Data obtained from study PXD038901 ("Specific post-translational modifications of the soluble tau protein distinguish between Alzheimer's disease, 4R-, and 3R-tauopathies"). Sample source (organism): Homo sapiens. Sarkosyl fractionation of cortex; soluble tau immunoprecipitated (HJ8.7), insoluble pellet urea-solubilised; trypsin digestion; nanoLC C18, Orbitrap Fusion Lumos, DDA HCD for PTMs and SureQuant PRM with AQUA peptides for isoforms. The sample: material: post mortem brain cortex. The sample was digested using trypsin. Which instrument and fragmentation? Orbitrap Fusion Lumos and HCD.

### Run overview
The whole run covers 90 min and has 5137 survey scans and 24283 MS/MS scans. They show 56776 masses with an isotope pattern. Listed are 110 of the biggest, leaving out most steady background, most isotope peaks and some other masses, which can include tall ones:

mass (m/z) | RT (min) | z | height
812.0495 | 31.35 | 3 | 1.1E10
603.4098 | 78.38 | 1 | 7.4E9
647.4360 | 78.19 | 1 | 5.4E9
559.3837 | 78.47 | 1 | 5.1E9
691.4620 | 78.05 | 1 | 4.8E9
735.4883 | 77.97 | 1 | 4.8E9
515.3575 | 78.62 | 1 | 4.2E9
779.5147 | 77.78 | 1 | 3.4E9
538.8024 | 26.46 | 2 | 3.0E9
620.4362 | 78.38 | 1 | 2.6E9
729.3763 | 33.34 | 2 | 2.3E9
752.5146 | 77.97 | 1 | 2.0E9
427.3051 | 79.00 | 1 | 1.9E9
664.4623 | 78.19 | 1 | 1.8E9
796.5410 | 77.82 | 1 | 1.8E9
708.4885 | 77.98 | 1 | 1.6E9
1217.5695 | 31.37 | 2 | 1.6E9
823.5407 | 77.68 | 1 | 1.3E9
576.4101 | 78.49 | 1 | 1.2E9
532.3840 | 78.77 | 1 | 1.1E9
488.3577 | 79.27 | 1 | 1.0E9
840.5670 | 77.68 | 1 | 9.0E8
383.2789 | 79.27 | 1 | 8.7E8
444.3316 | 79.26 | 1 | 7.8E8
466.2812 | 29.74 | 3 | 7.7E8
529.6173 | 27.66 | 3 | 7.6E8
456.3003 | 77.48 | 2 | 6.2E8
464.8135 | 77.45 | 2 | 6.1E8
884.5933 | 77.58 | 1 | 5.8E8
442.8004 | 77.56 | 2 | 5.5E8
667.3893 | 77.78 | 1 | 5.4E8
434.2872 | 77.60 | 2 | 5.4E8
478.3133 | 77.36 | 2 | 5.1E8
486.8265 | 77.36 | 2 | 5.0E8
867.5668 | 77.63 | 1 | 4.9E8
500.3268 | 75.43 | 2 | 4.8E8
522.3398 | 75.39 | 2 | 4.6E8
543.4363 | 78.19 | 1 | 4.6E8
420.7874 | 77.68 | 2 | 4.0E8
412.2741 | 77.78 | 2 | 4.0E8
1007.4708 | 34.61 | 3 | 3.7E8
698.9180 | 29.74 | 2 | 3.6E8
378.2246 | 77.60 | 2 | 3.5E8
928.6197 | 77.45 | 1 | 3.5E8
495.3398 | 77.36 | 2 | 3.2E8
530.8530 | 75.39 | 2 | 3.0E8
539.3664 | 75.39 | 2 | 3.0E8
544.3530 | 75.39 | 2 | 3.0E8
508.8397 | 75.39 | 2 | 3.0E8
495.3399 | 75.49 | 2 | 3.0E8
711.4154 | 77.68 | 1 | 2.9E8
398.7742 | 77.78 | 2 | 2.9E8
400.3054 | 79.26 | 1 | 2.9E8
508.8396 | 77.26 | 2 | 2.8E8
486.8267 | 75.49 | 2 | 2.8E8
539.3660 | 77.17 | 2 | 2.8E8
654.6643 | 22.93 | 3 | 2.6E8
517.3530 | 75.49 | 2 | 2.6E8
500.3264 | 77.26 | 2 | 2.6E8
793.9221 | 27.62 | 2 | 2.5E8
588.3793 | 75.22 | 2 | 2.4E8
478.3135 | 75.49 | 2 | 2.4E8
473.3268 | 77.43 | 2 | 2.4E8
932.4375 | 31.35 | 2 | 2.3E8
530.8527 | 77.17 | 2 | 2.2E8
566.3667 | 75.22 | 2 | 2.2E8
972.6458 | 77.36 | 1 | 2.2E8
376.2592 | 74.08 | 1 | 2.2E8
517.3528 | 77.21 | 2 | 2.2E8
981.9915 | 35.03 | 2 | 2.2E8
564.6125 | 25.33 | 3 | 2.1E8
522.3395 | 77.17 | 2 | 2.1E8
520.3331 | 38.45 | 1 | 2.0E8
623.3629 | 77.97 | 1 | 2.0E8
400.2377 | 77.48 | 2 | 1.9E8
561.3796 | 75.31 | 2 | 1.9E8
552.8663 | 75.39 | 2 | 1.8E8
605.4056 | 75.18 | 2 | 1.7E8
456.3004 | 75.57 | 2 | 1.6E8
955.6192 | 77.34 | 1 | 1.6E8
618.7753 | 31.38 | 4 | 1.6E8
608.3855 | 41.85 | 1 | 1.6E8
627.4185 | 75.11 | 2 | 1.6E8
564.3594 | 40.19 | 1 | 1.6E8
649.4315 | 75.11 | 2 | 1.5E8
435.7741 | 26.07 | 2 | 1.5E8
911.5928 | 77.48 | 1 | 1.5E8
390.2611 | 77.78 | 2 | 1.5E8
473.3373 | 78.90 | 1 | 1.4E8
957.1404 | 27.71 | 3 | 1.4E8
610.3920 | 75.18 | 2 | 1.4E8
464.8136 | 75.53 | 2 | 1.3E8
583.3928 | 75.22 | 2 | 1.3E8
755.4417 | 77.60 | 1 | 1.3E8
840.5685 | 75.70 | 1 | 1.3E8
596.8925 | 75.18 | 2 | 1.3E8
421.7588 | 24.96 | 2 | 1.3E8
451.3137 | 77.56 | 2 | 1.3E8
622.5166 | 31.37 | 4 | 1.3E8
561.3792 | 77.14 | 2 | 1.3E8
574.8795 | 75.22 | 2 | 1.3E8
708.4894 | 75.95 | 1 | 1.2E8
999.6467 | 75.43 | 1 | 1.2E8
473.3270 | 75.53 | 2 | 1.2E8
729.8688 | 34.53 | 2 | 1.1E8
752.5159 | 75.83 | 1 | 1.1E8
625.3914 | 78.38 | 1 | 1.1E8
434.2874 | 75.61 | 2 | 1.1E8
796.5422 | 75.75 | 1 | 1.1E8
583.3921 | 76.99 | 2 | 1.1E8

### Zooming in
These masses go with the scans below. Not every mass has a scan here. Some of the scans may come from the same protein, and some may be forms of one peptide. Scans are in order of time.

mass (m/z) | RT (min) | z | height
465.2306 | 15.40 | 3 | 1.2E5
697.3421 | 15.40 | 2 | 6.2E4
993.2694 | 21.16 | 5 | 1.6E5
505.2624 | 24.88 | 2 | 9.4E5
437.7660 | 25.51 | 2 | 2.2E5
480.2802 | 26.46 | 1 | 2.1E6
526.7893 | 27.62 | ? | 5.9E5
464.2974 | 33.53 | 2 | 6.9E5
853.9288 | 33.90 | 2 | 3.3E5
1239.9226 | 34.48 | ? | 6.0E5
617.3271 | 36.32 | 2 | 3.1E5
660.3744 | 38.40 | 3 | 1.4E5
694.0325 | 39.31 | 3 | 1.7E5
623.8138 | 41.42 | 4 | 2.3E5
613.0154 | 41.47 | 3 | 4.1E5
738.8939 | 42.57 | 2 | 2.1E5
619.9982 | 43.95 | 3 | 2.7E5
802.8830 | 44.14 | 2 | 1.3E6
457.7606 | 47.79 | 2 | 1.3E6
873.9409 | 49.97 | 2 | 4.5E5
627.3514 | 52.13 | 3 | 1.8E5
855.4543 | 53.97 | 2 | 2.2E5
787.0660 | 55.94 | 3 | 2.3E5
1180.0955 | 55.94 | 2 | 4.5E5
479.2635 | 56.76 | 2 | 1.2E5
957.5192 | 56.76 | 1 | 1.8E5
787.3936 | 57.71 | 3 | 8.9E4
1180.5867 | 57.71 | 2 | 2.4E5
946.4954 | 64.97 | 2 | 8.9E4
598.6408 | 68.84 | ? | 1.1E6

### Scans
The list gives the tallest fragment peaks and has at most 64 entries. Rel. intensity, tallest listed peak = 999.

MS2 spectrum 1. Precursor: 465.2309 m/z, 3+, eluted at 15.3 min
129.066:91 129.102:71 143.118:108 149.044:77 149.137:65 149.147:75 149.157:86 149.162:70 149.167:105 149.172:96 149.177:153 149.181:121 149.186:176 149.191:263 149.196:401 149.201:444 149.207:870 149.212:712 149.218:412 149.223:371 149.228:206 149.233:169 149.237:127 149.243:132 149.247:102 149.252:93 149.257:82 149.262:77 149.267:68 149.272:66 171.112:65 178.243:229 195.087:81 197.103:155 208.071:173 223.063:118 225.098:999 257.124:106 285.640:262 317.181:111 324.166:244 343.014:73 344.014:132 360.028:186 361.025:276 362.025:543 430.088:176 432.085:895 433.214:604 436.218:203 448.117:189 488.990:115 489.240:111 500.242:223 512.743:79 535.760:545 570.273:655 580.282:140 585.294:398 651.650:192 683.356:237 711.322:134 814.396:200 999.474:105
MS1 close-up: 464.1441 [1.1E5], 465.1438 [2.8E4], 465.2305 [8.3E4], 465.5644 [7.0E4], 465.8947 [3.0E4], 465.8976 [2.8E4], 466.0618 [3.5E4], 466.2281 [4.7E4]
Peak labels: a2 at 197.103 | b2 at 225.098 | int(AGQ) at 257.124 | y6++ at 285.640 | b3 at 324.166 | y5 at 433.214 | y13+++ at 436.218 | y10++ at 500.242 | y11++ at 535.760 | y6 at 570.273 | b6 at 580.282 | y12++ at 585.294 | y7 at 683.356 | b7 at 711.322 | y8 at 814.396 | y10 at 999.474
Peptide call: SHVAGQMLHGGGSR 99%

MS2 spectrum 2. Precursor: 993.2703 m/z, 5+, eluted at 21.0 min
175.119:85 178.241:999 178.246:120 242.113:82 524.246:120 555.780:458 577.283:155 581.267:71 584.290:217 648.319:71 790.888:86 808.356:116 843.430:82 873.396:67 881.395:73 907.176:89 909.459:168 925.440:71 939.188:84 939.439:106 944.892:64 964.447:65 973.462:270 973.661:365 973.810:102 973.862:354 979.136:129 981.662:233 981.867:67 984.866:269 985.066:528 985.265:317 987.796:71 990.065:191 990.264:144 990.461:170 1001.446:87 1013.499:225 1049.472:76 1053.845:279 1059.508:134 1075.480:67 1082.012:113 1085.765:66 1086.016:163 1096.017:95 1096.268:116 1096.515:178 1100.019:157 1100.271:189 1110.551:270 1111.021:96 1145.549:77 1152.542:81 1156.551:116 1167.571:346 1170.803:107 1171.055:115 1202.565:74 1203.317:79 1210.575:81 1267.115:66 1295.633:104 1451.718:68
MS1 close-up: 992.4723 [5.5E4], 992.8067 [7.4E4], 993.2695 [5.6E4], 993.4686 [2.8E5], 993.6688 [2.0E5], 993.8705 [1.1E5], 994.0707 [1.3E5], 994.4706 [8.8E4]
Peak labels: -
Peptide call: none found

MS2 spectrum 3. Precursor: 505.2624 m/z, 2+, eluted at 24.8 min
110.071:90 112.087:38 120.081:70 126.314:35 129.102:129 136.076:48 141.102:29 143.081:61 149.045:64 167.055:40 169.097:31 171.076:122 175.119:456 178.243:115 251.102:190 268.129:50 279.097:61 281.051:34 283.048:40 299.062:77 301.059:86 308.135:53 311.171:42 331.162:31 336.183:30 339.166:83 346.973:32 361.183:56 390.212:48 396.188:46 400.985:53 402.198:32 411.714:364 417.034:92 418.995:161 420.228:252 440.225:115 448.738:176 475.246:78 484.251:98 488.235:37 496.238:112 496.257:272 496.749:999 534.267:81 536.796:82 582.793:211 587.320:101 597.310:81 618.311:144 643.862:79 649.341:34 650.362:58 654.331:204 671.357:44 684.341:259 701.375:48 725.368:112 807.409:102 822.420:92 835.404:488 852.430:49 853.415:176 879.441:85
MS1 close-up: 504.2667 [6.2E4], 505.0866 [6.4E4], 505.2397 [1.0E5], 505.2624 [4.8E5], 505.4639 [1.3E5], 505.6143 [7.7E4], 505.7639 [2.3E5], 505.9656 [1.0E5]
Peak labels: -
Peptide call: not identified

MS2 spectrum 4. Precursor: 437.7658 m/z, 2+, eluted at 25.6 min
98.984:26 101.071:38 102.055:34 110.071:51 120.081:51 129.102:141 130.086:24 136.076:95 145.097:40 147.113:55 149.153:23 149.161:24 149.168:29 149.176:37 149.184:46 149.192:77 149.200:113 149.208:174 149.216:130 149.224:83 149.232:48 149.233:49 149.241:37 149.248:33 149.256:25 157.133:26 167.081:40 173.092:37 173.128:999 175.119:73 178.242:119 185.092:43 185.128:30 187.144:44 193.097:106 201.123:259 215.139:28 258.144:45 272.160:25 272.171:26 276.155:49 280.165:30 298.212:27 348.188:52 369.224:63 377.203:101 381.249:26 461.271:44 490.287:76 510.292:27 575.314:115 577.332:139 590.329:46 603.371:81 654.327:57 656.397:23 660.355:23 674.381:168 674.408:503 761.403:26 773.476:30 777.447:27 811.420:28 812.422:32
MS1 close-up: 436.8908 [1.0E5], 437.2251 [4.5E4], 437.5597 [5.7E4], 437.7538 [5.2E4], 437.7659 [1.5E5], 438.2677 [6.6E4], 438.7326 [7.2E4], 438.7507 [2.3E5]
Peak labels: imm(E) at 102.055 | y1-H2O at 129.102 | y1-NH3 at 130.086 | y1 at 147.113 | int(AL-CO) at 157.133 | a2 at 173.128 | int(AL) at 185.128 | int(LT-CO) at 187.144 | b2 at 201.123 | int(LT) at 215.139 | y2-H2O at 258.144 | b3 at 272.160 | y2 at 276.155 | int(ALL) at 298.212 | y3 at 377.203 | y4 at 490.287 | y5 at 603.371 | y6-H2O at 656.397 | y6 at 674.408 | y7 at 773.476
Peptide call: TVALLTEK 99%

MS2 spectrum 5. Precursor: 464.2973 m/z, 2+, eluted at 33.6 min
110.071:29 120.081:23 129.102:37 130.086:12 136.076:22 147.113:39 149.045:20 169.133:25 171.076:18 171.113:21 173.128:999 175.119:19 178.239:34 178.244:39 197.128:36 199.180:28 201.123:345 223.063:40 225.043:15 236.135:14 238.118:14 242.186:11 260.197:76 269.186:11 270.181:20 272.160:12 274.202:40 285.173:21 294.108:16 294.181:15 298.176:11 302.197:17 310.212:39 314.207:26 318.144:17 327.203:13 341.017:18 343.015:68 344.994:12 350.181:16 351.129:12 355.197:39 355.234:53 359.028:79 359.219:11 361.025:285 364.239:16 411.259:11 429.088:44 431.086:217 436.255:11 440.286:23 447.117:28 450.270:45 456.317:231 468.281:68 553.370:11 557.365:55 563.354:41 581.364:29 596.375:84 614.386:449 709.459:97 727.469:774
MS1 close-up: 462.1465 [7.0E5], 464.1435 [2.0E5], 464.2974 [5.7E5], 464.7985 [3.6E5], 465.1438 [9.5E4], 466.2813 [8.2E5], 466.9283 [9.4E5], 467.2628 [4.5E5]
Peak labels: y1-H2O at 129.102 | y1-NH3 at 130.086 | y1 at 147.113 | int(PV-CO) at 169.133 | int(LG) at 171.113 | a2 at 173.128 | int(PV) at 197.128 | b2 at 201.123 | y2-H2O at 242.186 | y2 at 260.197 | y5-H2O++ at 270.181 | int(LGT) at 272.160 | int(TPV) at 298.176 | int(PVL) at 310.212 | b3 at 314.207 | int(GTPV) at 355.197 | y7-H2O++ at 355.234 | y7++ at 364.239 | int(TPVL) at 411.259 | y4 at 456.317 | y5 at 557.365 | y6-H2O at 596.375 | y6 at 614.386 | y7-H2O at 709.459 | y7 at 727.469
Peptide call: SLLGTPVLK 99%

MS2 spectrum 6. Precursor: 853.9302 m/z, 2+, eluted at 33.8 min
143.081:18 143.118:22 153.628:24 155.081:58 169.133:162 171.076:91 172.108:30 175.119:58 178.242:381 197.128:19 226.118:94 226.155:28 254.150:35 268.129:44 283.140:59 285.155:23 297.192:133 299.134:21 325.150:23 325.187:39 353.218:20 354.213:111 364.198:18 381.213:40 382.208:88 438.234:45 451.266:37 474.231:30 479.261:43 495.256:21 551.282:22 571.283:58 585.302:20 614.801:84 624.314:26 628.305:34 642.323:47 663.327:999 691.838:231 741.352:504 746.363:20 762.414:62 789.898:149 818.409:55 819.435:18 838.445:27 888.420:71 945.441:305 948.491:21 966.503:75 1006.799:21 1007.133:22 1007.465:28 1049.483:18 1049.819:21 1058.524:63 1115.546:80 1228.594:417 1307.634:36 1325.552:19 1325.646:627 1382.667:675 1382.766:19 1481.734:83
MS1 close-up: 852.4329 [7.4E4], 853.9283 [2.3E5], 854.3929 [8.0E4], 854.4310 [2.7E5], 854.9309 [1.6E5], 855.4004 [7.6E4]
Peak labels: int(P[+15.9949]G-CO) at 143.081 | int(GP) at 155.081 | int(PV-CO) at 169.133 | int(P[+15.9949]G) at 171.076 | y1 at 175.119 | int(PV) at 197.128 | b3 at 226.118 | int(GPV) at 254.150 | int(GPP[+15.9949]) at 268.129 | a4 at 297.192 | int(GPP[+15.9949]G) at 325.150 | b4 at 325.187 | a5 at 354.213 | b5-H2O at 364.198 | int(PP[+15.9949]GL) at 381.213 | b5 at 382.208 | int(PP[+15.9949]GLG) at 438.234 | a6 at 451.266 | y4 at 474.231 | b6 at 479.261 | y5 at 571.283 | int(PP[+15.9949]GLGF) at 585.302 | y12++ at 614.801 | y6 at 628.305 | y13++ at 663.327 | y14++ at 691.838 | y7 at 741.352 | b9 at 762.414 | y16++ at 789.898 | y17++ at 818.409 | b10 at 819.435 | y8 at 888.420 | y9 at 945.441 | b11-H2O at 948.491 | b11 at 966.503 | y10 at 1058.524 | y11 at 1115.546 | y12 at 1228.594 | y13-H2O at 1307.634 | y13 at 1325.646 | y14 at 1382.667 | y15 at 1481.734
Peptide call: AGPVGPP[+15.9949]GLGFP[+15.9949]GPP[+15.9949]GER 75%

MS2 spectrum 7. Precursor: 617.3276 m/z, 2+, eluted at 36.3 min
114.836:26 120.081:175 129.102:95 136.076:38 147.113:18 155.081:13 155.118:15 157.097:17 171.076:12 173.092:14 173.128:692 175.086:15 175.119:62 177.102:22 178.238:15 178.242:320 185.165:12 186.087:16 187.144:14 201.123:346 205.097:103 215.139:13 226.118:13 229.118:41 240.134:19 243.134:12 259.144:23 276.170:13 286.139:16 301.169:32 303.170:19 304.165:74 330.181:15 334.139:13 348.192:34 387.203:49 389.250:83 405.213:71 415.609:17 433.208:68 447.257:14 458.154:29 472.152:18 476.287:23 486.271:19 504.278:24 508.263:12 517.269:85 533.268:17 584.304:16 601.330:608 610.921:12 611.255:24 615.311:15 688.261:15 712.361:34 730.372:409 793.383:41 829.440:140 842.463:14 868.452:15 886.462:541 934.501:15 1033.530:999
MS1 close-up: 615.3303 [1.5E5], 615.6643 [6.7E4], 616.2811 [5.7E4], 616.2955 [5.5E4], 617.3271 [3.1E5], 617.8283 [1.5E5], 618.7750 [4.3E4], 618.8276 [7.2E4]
Peak labels: imm(F) at 120.081 | int(GV-CO) at 129.102 | int(GV) at 157.097 | a2 at 173.128 | y1 at 175.119 | int(FG-CO) at 177.102 | int(LT-CO) at 187.144 | b2 at 201.123 | int(FG) at 205.097 | int(LT) at 215.139 | int(VE) at 229.118 | int(GVE) at 286.139 | y5++ at 301.169 | int(VFG) at 304.165 | b3-H2O at 330.181 | b3 at 348.192 | b4-H2O at 387.203 | y3 at 389.250 | b4 at 405.213 | int(FGVE) at 433.208 | a5 at 476.287 | b5-H2O at 486.271 | b5 at 504.278 | y9-H2O++ at 508.263 | y9++ at 517.269 | y5-NH3 at 584.304 | y5 at 601.330 | b6-H2O at 615.311 | b7-H2O at 712.361 | b7 at 730.372 | y7 at 829.440 | y8-H2O at 868.452 | y8 at 886.462 | y9 at 1033.530
Peptide call: TVFGVEPDLTR 99%

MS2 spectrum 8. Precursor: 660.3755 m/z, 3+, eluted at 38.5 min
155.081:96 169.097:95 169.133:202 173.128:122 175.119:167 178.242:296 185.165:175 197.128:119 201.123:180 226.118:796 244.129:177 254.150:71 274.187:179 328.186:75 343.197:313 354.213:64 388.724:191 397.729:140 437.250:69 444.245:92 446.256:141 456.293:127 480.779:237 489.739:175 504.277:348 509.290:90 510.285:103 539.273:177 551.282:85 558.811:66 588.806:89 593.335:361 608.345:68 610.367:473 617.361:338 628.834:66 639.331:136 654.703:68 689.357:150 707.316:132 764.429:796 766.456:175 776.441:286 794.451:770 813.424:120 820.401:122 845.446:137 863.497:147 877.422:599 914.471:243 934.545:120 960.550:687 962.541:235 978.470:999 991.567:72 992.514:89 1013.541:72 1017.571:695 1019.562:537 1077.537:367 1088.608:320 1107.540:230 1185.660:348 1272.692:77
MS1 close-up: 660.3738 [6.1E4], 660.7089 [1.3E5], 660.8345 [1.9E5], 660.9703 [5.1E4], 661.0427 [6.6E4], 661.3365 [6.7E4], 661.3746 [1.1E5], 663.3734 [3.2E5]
Peak labels: int(PG) at 155.081 | int(PA) at 169.097 | int(PV-CO) at 169.133 | y1 at 175.119 | int(PV) at 197.128 | int(PAG) at 226.118 | y4-NH3++ at 244.129 | int(GPV) at 254.150 | y2 at 274.187 | b7++ at 354.213 | b8-H2O++ at 388.724 | b8++ at 397.729 | b9-H2O++ at 437.250 | b9++ at 446.256 | b4 at 456.293 | y8++ at 480.779 | y4 at 504.277 | y9++ at 509.290 | b11++ at 510.285 | b12++ at 558.811 | y11++ at 593.335 | b13++ at 608.345 | b6 at 610.367 | y5 at 617.361 | precursor-NH3+++ at 654.703 | y6 at 764.429 | a8 at 766.456 | b8-H2O at 776.441 | b8 at 794.451 | y7 at 863.497 | a10 at 934.545 | y8 at 960.550 | b10 at 962.541 | a11 at 991.567 | y9 at 1017.571 | b11 at 1019.562 | y10 at 1088.608 | y11 at 1185.660 | y12 at 1272.692
Peptide call: LRVSPGPSPAGPVFLTEVR 99%

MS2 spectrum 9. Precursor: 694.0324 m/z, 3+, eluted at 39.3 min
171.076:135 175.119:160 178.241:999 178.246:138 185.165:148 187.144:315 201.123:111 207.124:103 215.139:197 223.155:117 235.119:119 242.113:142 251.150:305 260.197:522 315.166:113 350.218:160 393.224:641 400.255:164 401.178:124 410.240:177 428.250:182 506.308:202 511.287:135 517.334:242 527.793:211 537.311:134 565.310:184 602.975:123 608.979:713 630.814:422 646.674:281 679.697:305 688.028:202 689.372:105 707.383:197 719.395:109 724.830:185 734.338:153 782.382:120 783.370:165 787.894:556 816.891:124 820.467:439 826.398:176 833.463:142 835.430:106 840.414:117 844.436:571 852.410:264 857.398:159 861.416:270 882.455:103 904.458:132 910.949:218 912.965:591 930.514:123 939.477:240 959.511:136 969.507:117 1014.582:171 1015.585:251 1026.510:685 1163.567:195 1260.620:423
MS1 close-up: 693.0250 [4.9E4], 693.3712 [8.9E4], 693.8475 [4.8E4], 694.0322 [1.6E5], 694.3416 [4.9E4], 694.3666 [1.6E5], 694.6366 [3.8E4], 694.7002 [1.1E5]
Peak labels: int(LS) at 201.123 | int(PH-CO) at 207.124 | int(IH-CO) at 223.155 | int(PH) at 235.119 | int(IH) at 251.150 | y2 at 260.197 | int(LSN) at 315.166 | b3 at 393.224 | int(LSNL) at 428.250 | b4 at 506.308 | y5 at 517.334 | b9++ at 527.793 | y17+++ at 608.979 | y12++ at 630.814 | y18+++ at 646.674 | precursor-H2O+++ at 688.028 | b6-H2O at 689.372 | b6 at 707.383 | y7 at 719.395 | b14++ at 782.382 | y15++ at 787.894 | b15-H2O++ at 816.891 | b7 at 820.467 | y16-H2O++ at 835.430 | y16++ at 844.436 | b16-H2O++ at 852.410 | b16++ at 861.416 | y8 at 882.455 | y17-NH3++ at 904.458 | b17++ at 910.949 | y17++ at 912.965 | y9 at 939.477 | y18++ at 969.507 | y10 at 1026.510 | y11 at 1163.567 | y12 at 1260.620
Peptide call: [+43.0058]-VIHLSNLPHSGYSDSAVLK 85%

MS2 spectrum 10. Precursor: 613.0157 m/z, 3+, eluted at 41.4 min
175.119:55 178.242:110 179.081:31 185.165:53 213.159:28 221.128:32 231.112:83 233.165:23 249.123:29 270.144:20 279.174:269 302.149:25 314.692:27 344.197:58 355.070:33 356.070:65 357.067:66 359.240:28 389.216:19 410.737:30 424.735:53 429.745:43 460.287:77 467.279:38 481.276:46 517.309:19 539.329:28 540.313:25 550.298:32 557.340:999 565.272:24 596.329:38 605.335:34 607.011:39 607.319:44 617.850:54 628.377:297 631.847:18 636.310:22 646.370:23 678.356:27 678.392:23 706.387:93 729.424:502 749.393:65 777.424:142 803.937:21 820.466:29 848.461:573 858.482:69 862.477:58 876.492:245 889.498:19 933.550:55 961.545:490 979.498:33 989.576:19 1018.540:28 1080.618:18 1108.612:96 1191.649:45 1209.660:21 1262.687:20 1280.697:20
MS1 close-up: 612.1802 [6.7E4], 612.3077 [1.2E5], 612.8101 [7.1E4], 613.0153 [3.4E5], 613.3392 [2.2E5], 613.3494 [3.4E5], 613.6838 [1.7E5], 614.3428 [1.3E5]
Peak labels: y1 at 175.119 | a2 at 185.165 | b2 at 213.159 | int(FT-CO) at 221.128 | int(FT-H2O) at 231.112 | int(FT) at 249.123 | int(TAP) at 270.144 | y5++ at 279.174 | y6++ at 314.692 | y3 at 359.240 | b8++ at 389.216 | b9++ at 424.735 | y8-H2O++ at 429.745 | y4 at 460.287 | b10++ at 481.276 | y5-H2O at 539.329 | y5-NH3 at 540.313 | b5 at 550.298 | y5 at 557.340 | b12-H2O++ at 596.329 | b12++ at 605.335 | precursor-H2O+++ at 607.011 | b6 at 607.319 | y6 at 628.377 | b13-H2O++ at 631.847 | a7 at 678.392 | b7 at 706.387 | y7 at 729.424 | b8 at 777.424 | y16-H2O++ at 803.937 | a9 at 820.466 | b9 at 848.461 | y8-H2O at 858.482 | y8 at 876.492 | a10 at 933.550 | b10 at 961.545 | y9 at 989.576 | a11 at 1080.618 | b11 at 1108.612 | b12-H2O at 1191.649 | b12 at 1209.660 | b13-H2O at 1262.687 | b13 at 1280.697
Peptide call: VLAEHGVAALFTAPTAIR 99%

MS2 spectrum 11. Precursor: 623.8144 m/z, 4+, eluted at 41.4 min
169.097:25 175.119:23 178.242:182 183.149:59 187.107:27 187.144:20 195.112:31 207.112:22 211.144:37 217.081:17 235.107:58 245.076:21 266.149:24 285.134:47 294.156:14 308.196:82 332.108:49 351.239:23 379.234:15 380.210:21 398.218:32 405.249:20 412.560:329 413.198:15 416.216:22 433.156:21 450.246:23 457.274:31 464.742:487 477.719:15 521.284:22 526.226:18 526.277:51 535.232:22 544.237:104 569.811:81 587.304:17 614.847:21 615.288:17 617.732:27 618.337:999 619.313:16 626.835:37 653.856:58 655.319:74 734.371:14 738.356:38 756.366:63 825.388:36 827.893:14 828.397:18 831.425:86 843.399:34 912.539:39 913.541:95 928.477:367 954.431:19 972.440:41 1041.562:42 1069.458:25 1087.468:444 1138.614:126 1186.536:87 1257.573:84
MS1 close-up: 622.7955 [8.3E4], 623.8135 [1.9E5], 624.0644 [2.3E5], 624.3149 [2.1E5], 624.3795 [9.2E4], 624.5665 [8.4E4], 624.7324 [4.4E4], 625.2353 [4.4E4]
Peak labels: int(AP) at 169.097 | y1 at 175.119 | int(PL-CO) at 183.149 | int(PP) at 195.112 | int(PL) at 211.144 | int(SE) at 217.081 | int(ED) at 245.076 | int(APP) at 266.149 | b2 at 285.134 | y4++ at 294.156 | int(PPL) at 308.196 | int(SED) at 332.108 | int(APPL) at 379.234 | y9+++ at 380.210 | b3 at 398.218 | int(PPLP) at 405.249 | y10+++ at 412.560 | b7-H2O++ at 413.198 | y6++ at 416.216 | int(TSED) at 433.156 | y3 at 450.246 | y7++ at 464.742 | b8-H2O++ at 477.719 | y8++ at 521.284 | b4 at 526.277 | b9-H2O++ at 535.232 | b9++ at 544.237 | y9++ at 569.811 | y4 at 587.304 | y10++ at 618.337 | precursor-H2O++++ at 619.313 | y11++ at 653.856 | b5 at 655.319 | y5 at 734.371 | b6-H2O at 738.356 | b6 at 756.366 | b7-H2O at 825.388 | y6 at 831.425 | b7 at 843.399 | y7 at 928.477 | b8-H2O at 954.431 | b8 at 972.440 | y8 at 1041.562 | b9-H2O at 1069.458 | b9 at 1087.468 | y9 at 1138.614 | b10 at 1186.536 | b11 at 1257.573
Peptide call: FHLQETSEDVAPPLPPFHFQR 99%

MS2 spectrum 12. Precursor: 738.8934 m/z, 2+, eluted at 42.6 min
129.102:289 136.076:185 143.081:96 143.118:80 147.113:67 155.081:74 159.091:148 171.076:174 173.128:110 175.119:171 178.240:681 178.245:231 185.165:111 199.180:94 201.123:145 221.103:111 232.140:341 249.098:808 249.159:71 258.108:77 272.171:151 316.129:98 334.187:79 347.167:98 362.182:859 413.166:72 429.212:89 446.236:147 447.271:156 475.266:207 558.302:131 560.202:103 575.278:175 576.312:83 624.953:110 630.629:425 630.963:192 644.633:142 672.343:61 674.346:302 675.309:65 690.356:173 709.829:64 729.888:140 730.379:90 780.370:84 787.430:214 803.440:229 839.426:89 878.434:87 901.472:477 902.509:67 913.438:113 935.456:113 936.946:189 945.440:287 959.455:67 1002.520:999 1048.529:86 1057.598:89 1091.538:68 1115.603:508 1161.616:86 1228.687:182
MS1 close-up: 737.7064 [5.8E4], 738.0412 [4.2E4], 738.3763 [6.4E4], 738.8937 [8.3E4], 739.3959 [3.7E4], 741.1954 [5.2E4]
Peak labels: y1 at 175.119 | a2 at 221.103 | y2 at 232.140 | b2 at 249.098 | a3 at 334.187 | y3 at 347.167 | b3 at 362.182 | y4-NH3 at 429.212 | y4 at 446.236 | a4 at 447.271 | b4 at 475.266 | y10++ at 558.302 | y5 at 575.278 | b5 at 576.312 | b6-H2O at 672.343 | y6 at 674.346 | b6 at 690.356 | precursor-H2O++ at 729.888 | precursor-NH3++ at 730.379 | y7 at 787.430 | b7 at 803.440 | y8 at 901.472 | b8 at 902.509 | y9 at 1002.520 | y10 at 1115.603 | y11 at 1228.687
Peptide call: [-17.0265]-QHLLTNLVEVDGR 99%

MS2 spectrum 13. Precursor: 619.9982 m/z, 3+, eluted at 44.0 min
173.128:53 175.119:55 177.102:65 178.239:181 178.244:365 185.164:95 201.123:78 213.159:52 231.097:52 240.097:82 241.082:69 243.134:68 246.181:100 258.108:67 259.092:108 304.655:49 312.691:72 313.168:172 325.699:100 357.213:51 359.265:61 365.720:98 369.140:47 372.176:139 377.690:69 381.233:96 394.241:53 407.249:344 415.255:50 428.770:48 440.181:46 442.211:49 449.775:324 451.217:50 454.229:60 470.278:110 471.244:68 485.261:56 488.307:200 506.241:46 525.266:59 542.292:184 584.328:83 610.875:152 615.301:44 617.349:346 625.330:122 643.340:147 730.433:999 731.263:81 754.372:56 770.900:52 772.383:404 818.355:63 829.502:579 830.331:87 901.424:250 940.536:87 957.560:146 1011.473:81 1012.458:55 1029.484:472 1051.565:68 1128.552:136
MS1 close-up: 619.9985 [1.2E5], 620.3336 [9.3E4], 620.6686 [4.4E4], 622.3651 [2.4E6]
Peak labels: int(VL-CO) at 185.164 | int(VL) at 213.159 | int(TE) at 231.097 | int(EQ-H2O) at 240.097 | int(EE-H2O) at 241.082 | int(LE) at 243.134 | y2 at 246.181 | int(EQ) at 258.108 | int(EE) at 259.092 | b6-H2O++ at 313.168 | b3 at 357.213 | y3 at 359.265 | y6++ at 365.720 | int(LEE) at 372.176 | b7-H2O++ at 377.690 | y7++ at 415.255 | b8-H2O++ at 442.211 | b8++ at 451.217 | b4-NH3 at 454.229 | y8-H2O++ at 470.278 | int(VLEE) at 471.244 | int(LEEI) at 485.261 | y4 at 488.307 | b9-H2O++ at 506.241 | b5-NH3 at 525.266 | b5 at 542.292 | y5 at 617.349 | b6-H2O at 625.330 | b6 at 643.340 | y6 at 730.433 | b7-H2O at 754.372 | b7 at 772.383 | y7 at 829.502 | b8 at 901.424 | y8-NH3 at 940.536 | y8 at 957.560 | b9-H2O at 1011.473 | b9-NH3 at 1012.458 | b9 at 1029.484 | b10 at 1128.552
Peptide call: KDINATEEQVLEEIVK 99%

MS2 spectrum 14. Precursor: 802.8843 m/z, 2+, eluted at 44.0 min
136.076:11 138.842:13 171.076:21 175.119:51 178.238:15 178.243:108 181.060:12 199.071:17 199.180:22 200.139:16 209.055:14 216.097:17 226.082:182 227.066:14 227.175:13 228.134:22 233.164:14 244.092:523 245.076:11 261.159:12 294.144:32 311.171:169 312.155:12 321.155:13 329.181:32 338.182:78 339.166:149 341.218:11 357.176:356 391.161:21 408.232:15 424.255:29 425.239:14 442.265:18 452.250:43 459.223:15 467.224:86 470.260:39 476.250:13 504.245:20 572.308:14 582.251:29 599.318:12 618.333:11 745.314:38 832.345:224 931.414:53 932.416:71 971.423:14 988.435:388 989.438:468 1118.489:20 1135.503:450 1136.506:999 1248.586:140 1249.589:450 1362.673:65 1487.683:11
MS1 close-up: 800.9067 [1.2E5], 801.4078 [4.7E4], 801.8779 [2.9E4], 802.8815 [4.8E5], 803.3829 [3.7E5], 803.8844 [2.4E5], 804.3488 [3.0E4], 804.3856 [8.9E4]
Peak labels: imm(Y) at 136.076 | y1 at 175.119 | int(II-CO) at 199.180 | int(NI-CO) at 200.139 | a2 at 216.097 | b2-H2O at 226.082 | b2-NH3 at 227.066 | int(II) at 227.175 | int(NI) at 228.134 | int(IF-CO) at 233.164 | b2 at 244.092 | int(DE) at 245.076 | int(IF) at 261.159 | y2-NH3 at 321.155 | a3 at 329.181 | y2 at 338.182 | b3-H2O at 339.166 | int(NII) at 341.218 | b3 at 357.176 | a4 at 442.265 | b4-H2O at 452.250 | y3 at 467.224 | b4 at 470.260 | y4 at 582.251 | b5-H2O at 599.318 | y5 at 745.314 | y6 at 832.345 | y7 at 931.414 | y8 at 988.435 | y8 13C at 989.438 | y9 at 1135.503 | y10 at 1248.586
Peptide call: ENIIFGVSYDEYR 99%

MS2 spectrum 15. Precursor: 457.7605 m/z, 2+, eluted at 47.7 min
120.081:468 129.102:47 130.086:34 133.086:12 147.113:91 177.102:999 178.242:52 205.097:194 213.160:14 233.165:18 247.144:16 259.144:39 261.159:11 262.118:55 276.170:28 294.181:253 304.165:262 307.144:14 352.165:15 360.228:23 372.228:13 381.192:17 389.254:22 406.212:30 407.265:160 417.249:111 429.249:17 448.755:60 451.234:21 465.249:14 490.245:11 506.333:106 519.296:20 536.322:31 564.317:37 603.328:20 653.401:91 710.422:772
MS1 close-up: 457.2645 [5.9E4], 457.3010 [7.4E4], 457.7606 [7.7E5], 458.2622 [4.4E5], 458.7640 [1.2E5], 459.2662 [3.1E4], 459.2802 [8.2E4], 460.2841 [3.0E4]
Peak labels: imm(F) at 120.081 | y1-H2O at 129.102 | y1-NH3 at 130.086 | y1 at 147.113 | a2 at 177.102 | b2 at 205.097 | int(VL) at 213.160 | int(LF-CO) at 233.165 | int(FV) at 247.144 | int(LF) at 261.159 | b3 at 262.118 | y2-H2O at 276.170 | y2 at 294.181 | int(GFV) at 304.165 | int(FGF) at 352.165 | int(FVL) at 360.228 | y3-H2O at 389.254 | y3 at 407.265 | int(GFVL) at 417.249 | y7++ at 429.249 | precursor-H2O++ at 448.755 | int(FGFV) at 451.234 | b5-H2O at 490.245 | y4 at 506.333 | b6-H2O at 603.328 | y5 at 653.401 | y6 at 710.422
Peptide call: GFGFVLFK 99%

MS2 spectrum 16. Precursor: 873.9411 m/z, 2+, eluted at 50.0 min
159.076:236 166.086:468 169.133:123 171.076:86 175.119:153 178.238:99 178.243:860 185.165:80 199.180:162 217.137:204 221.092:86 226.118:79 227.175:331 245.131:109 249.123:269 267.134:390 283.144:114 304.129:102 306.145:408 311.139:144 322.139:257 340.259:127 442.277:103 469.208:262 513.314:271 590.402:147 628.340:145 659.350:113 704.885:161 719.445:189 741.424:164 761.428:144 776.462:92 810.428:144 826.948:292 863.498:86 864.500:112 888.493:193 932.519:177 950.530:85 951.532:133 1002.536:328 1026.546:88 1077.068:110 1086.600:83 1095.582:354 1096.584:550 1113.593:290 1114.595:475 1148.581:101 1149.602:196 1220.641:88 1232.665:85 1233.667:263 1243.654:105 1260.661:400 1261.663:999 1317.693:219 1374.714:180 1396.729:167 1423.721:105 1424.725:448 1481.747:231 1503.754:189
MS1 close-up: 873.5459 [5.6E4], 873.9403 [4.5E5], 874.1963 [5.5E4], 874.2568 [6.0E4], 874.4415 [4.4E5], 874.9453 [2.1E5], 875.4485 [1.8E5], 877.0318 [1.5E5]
Peak labels: y1 at 166.086 | a2 at 199.180 | b2 at 227.175 | y2-H2O at 249.123 | y2 at 267.134 | int(YGT-H2O) at 304.129 | y3-H2O at 306.145 | int(YGT) at 322.139 | b3 at 340.259 | y4-H2O at 469.208 | b5 at 590.402 | b6 at 719.445 | b7 at 776.462 | b8 at 863.498 | b9-H2O at 932.519 | b9 at 950.530 | b10-H2O at 1095.582 | b10 at 1113.593 | a11 at 1232.665 | b11 at 1260.661 | b12 at 1423.721
Peptide call: ILILHEGSSYFYGTF 99%

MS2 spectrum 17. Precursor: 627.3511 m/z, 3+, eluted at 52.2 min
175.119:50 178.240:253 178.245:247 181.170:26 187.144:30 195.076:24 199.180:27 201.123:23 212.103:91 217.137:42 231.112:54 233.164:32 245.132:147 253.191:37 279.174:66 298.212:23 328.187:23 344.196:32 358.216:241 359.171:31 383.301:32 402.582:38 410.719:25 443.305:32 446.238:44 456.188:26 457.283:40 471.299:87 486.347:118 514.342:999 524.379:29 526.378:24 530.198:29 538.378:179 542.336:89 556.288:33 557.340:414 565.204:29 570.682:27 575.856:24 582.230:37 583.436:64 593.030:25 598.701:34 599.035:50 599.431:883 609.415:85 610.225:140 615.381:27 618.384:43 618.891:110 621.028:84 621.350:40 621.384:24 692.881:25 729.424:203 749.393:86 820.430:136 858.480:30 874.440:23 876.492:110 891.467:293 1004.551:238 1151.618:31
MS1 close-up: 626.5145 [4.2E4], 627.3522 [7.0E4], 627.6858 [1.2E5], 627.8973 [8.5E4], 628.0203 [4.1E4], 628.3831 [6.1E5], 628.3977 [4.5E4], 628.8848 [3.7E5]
Peak labels: y1 at 175.119 | y5++ at 279.174 | b8++ at 410.719 | b9++ at 446.238 | y5 at 557.340 | precursor-H2O+++ at 621.350 | y7 at 729.424 | b7 at 749.393 | b8 at 820.430 | y8-H2O at 858.480 | y8 at 876.492 | b9 at 891.467 | b10 at 1004.551 | b11 at 1151.618
Peptide call: [+43.0058]-VLAEHGVAALFTAPTAIR 35%

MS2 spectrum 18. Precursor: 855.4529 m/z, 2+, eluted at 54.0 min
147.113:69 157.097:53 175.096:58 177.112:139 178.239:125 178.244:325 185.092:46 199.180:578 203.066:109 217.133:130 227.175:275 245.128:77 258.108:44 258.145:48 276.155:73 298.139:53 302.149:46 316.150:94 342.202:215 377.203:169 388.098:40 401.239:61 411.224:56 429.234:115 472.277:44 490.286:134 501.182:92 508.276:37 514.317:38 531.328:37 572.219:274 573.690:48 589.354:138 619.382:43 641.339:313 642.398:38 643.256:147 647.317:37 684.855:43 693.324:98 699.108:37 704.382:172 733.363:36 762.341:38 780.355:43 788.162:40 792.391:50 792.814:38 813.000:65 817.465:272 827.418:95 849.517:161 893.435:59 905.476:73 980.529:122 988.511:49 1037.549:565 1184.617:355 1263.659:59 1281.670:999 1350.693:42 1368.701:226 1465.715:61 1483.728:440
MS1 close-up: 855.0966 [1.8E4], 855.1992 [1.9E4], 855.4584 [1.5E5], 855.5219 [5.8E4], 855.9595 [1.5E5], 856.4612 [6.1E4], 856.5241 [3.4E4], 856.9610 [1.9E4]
Peak labels: y1 at 147.113 | int(SP-CO) at 157.097 | int(SP) at 185.092 | a2 at 199.180 | int(DS) at 203.066 | int(PF-CO) at 217.133 | b2 at 227.175 | int(PF) at 245.128 | y2-H2O at 258.145 | y2 at 276.155 | int(LDS-H2O) at 298.139 | int(PFG) at 302.149 | int(LDS) at 316.150 | b3 at 342.202 | y3 at 377.203 | a4 at 401.239 | b4-H2O at 411.224 | b4 at 429.234 | y4-H2O at 472.277 | y4 at 490.286 | b5-H2O at 508.276 | y5 at 589.354 | y11++ at 641.339 | y12++ at 684.855 | int(PFGYLD) at 693.324 | y6 at 704.382 | y13-H2O++ at 733.363 | y7 at 817.465 | b8 at 893.435 | y8 at 980.529 | b9-H2O at 988.511 | y9 at 1037.549 | y10 at 1184.617 | y11-H2O at 1263.659 | y11 at 1281.670 | y12-H2O at 1350.693 | y12 at 1368.701 | y13-H2O at 1465.715 | y13 at 1483.728
Peptide call: LLDSPFGYLDVLTEK 99%

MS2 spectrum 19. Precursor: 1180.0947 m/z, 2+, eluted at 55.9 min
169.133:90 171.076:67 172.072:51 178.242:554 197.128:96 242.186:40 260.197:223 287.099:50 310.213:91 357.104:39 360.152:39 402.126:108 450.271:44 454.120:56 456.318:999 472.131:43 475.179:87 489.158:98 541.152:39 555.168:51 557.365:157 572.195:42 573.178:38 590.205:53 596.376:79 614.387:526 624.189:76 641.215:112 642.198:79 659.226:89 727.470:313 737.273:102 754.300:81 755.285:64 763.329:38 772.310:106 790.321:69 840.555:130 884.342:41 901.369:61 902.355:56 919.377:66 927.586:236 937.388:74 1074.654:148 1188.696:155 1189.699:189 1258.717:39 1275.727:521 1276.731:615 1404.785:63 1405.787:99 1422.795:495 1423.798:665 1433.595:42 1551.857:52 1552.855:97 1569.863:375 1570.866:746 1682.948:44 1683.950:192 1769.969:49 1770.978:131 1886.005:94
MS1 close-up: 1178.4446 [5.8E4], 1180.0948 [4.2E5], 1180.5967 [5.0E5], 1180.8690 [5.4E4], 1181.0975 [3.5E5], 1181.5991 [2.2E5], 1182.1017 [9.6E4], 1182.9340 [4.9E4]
Relative to scan 5, the neutral mass is about 1431.59 Da heavier. Recurring here: scan 5's y2, y4, y5, y6 and y7.
Peak labels: int(PV-CO) at 169.133 | b2-H2O at 171.076 | int(NG) at 172.072 | int(PV) at 197.128 | y2-H2O at 242.186 | y2 at 260.197 | int(NGD) at 287.099 | int(PVL) at 310.213 | b4 at 360.152 | int(NGDD) at 402.126 | y4 at 456.318 | b5 at 475.179 | y5 at 557.365 | b6-H2O at 572.195 | b6-NH3 at 573.178 | b6 at 590.205 | y6-H2O at 596.376 | y6 at 614.387 | b7-H2O at 659.226 | y7 at 727.470 | b8-H2O at 772.310 | b8 at 790.321 | y8 at 840.555 | b9-H2O at 919.377 | y9 at 927.586 | b9 at 937.388 | y10 at 1074.654 | y11 at 1188.696 | y11 13C at 1189.699 | y12 at 1275.727 | y12 13C at 1276.731 | y13-H2O at 1404.785 | y13-H2O 13C at 1405.787 | y13 at 1422.795 | y13 13C at 1423.798 | y14-H2O at 1551.857 | y14-H2O 13C at 1552.855 | y14 at 1569.863 | y15 at 1682.948 | y16 at 1769.969
Peptide call: TSNGDDSLFFSNFSLLGTPVLK 99%

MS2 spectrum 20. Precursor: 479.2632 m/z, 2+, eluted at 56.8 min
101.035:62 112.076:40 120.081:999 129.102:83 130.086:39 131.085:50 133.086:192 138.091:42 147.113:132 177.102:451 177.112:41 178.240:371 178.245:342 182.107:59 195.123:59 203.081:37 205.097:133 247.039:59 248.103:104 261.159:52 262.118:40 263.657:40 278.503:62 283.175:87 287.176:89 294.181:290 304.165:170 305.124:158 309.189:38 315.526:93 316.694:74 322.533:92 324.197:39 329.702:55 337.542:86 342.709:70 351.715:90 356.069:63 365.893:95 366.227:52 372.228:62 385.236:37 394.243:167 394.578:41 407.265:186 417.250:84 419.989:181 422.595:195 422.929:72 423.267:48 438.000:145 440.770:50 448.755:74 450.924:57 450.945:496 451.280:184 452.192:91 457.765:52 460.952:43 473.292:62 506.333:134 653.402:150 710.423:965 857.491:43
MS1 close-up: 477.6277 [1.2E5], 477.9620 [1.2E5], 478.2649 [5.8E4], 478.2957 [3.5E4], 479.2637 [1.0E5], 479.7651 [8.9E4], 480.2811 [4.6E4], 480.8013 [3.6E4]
Against scan 15, this peptide measures about 43.01 Da heavier. Shared peaks include that scan's y1, y2, y3, y4, y5 and y6. Moved by the same mass: scan 15's b2 to 248.103, b3 to 305.124.
Peak labels: b1 at 101.035 | imm(F) at 120.081 | y1-H2O at 129.102 | y1-NH3 at 130.086 | y1 at 147.113 | b2 at 248.103 | y2 at 294.181 | int(GFV) at 304.165 | b3 at 305.124 | y3 at 407.265 | int(GFVL) at 417.250 | b4 at 452.192 | y4 at 506.333 | y5 at 653.402 | y6 at 710.423 | y7 at 857.491
Peptide call: [+43.0058]-GFGFVLFK 90%

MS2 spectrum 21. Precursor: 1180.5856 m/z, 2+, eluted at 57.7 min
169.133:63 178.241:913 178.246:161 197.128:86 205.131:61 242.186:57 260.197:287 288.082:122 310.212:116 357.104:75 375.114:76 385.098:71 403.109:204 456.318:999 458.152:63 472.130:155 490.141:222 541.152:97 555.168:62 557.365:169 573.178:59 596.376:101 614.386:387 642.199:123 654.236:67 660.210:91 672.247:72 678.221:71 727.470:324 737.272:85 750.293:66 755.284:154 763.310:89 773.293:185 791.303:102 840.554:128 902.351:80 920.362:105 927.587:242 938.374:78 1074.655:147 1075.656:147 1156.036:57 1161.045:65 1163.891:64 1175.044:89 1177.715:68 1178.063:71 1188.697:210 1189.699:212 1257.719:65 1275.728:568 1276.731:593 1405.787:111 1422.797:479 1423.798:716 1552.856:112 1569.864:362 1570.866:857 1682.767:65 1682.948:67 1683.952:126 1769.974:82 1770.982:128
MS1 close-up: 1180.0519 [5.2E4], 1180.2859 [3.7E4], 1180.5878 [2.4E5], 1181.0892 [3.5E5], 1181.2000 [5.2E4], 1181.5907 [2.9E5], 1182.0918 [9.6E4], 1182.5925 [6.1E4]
Relative to scan 19, this peptide measures about 0.98 Da heavier. The peaks in common include that scan's y9, y10, y11, y12, y13, y14, y15 and y16. Moved by the same mass: scan 19's b8 to 791.303, b9 to 938.374.
Peak labels: int(PV-CO) at 169.133 | int(PV) at 197.128 | y2-H2O at 242.186 | y2 at 260.197 | int(N[+0.9840]GD) at 288.082 | int(PVL) at 310.212 | int(SN[+0.9840]GD) at 375.114 | int(N[+0.9840]GDD) at 403.109 | y4 at 456.318 | b5-H2O at 458.152 | y5 at 557.365 | b6-H2O at 573.178 | y6-H2O at 596.376 | y6 at 614.386 | b7-H2O at 660.210 | b7 at 678.221 | y7 at 727.470 | a8 at 763.310 | b8-H2O at 773.293 | b8 at 791.303 | y8 at 840.554 | b9-H2O at 920.362 | y9 at 927.587 | b9 at 938.374 | y10 at 1074.655 | y10 13C at 1075.656 | y11 at 1188.697 | y11 13C at 1189.699 | y12-H2O at 1257.719 | y12 at 1275.728 | y12 13C at 1276.731 | y13 at 1422.797 | y13 13C at 1423.798 | y14 at 1569.864 | y15 at 1682.948 | y15 13C at 1683.952 | y16 at 1769.974 | y16 13C at 1770.982
Peptide call: TSN[+0.9840]GDDSLFFSNFSLLGTPVLK 90%

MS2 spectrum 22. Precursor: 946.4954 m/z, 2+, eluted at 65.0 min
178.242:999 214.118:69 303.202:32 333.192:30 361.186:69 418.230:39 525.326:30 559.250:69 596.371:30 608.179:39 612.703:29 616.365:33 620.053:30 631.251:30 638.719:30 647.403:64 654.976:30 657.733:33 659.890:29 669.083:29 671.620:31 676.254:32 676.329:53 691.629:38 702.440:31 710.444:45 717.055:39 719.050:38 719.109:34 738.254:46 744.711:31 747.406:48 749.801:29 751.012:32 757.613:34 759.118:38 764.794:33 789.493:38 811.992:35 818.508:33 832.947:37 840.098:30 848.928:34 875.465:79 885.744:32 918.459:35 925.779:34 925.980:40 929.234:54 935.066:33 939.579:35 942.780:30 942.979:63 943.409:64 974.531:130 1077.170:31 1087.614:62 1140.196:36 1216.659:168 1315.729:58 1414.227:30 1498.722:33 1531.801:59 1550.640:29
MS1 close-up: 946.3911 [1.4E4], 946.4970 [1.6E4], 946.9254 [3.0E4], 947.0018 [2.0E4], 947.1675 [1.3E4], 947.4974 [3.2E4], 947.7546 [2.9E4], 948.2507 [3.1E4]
Peak labels: b2 at 214.118 | y3 at 303.202 | a3 at 333.192 | b3 at 361.186 | y4 at 418.230 | b5-H2O at 559.250 | y6 at 616.365 | b6 at 676.329 | y7 at 747.406 | y8 at 875.465 | b8 at 918.459 | y9 at 974.531 | y10 at 1087.614 | y11 at 1216.659 | y12 at 1315.729 | y14 at 1531.801
Peptide call: [+43.0058]-LGFSEVELVQMVVDGVK 85%

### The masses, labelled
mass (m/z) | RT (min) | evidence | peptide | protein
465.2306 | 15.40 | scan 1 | SHVAGQMLHGGGSR | CRAT
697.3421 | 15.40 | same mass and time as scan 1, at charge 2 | SHVAGQMLHGGGSR | CRAT
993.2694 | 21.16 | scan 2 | unlabelled | -
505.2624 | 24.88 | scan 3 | unlabelled | -
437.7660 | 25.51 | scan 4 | TVALLTEK | AFG3L2
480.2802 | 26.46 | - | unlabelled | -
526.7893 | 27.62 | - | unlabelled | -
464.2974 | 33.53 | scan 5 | SLLGTPVLK | CFTR
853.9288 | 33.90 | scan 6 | AGPVGPP[+15.9949]GLGFP[+15.9949]GPP[+15.9949]GER (uncertain) | COL4A4, if the peptide is right
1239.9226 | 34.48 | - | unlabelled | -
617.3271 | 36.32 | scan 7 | TVFGVEPDLTR | CNDP2
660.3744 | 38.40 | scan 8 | LRVSPGPSPAGPVFLTEVR | LAMC3
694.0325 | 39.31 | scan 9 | [+43.0058]-VIHLSNLPHSGYSDSAVLK | MATR3
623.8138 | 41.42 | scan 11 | FHLQETSEDVAPPLPPFHFQR | LAMC3
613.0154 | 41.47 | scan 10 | VLAEHGVAALFTAPTAIR | ACSS3
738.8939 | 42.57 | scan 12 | [-17.0265]-QHLLTNLVEVDGR | ABHD11
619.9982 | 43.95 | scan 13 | KDINATEEQVLEEIVK | ACSS3
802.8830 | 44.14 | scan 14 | ENIIFGVSYDEYR | CFTR
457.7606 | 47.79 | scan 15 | GFGFVLFK | HNRNPD (or a close relative)
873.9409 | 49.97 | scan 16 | ILILHEGSSYFYGTF | CFTR
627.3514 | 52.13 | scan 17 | [+43.0058]-VLAEHGVAALFTAPTAIR (only a guess) | ACSS3, if the peptide is right
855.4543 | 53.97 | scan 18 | LLDSPFGYLDVLTEK | CFTR
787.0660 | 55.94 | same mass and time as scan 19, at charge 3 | TSNGDDSLFFSNFSLLGTPVLK | CFTR
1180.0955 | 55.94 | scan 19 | TSNGDDSLFFSNFSLLGTPVLK | CFTR
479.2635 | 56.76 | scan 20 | [+43.0058]-GFGFVLFK | HNRNPD (or a close relative)
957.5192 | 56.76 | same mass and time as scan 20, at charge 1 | [+43.0058]-GFGFVLFK | HNRNPD (or a close relative)
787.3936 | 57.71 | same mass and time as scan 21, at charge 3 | TSN[+0.9840]GDDSLFFSNFSLLGTPVLK | CFTR
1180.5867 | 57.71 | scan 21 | TSN[+0.9840]GDDSLFFSNFSLLGTPVLK | CFTR
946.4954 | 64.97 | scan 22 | [+43.0058]-LGFSEVELVQMVVDGVK | CKB
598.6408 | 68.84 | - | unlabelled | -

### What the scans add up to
- Scans 5, 14, 16, 18, 19 and 21: 5 peptides of Cystic fibrosis transmembrane conductance regulator (CFTR, P13569). These scans cover residues 421-442, 504-516, 570-584 and 616-630 of its 1480 residues.
- Scans 8 and 11: 2 peptides of Laminin subunit gamma-3 (LAMC3, Q9Y6N6). These scans cover residues 607-627 and 637-655 of its 1575 residues.
- Scans 10 and 13: 2 peptides of Acyl-CoA synthetase short-chain family member 3, mitochondrial (ACSS3, Q9H6R3). These scans cover residues 381-398 and 606-621 of its 686 residues. Scan 17 may belong here too.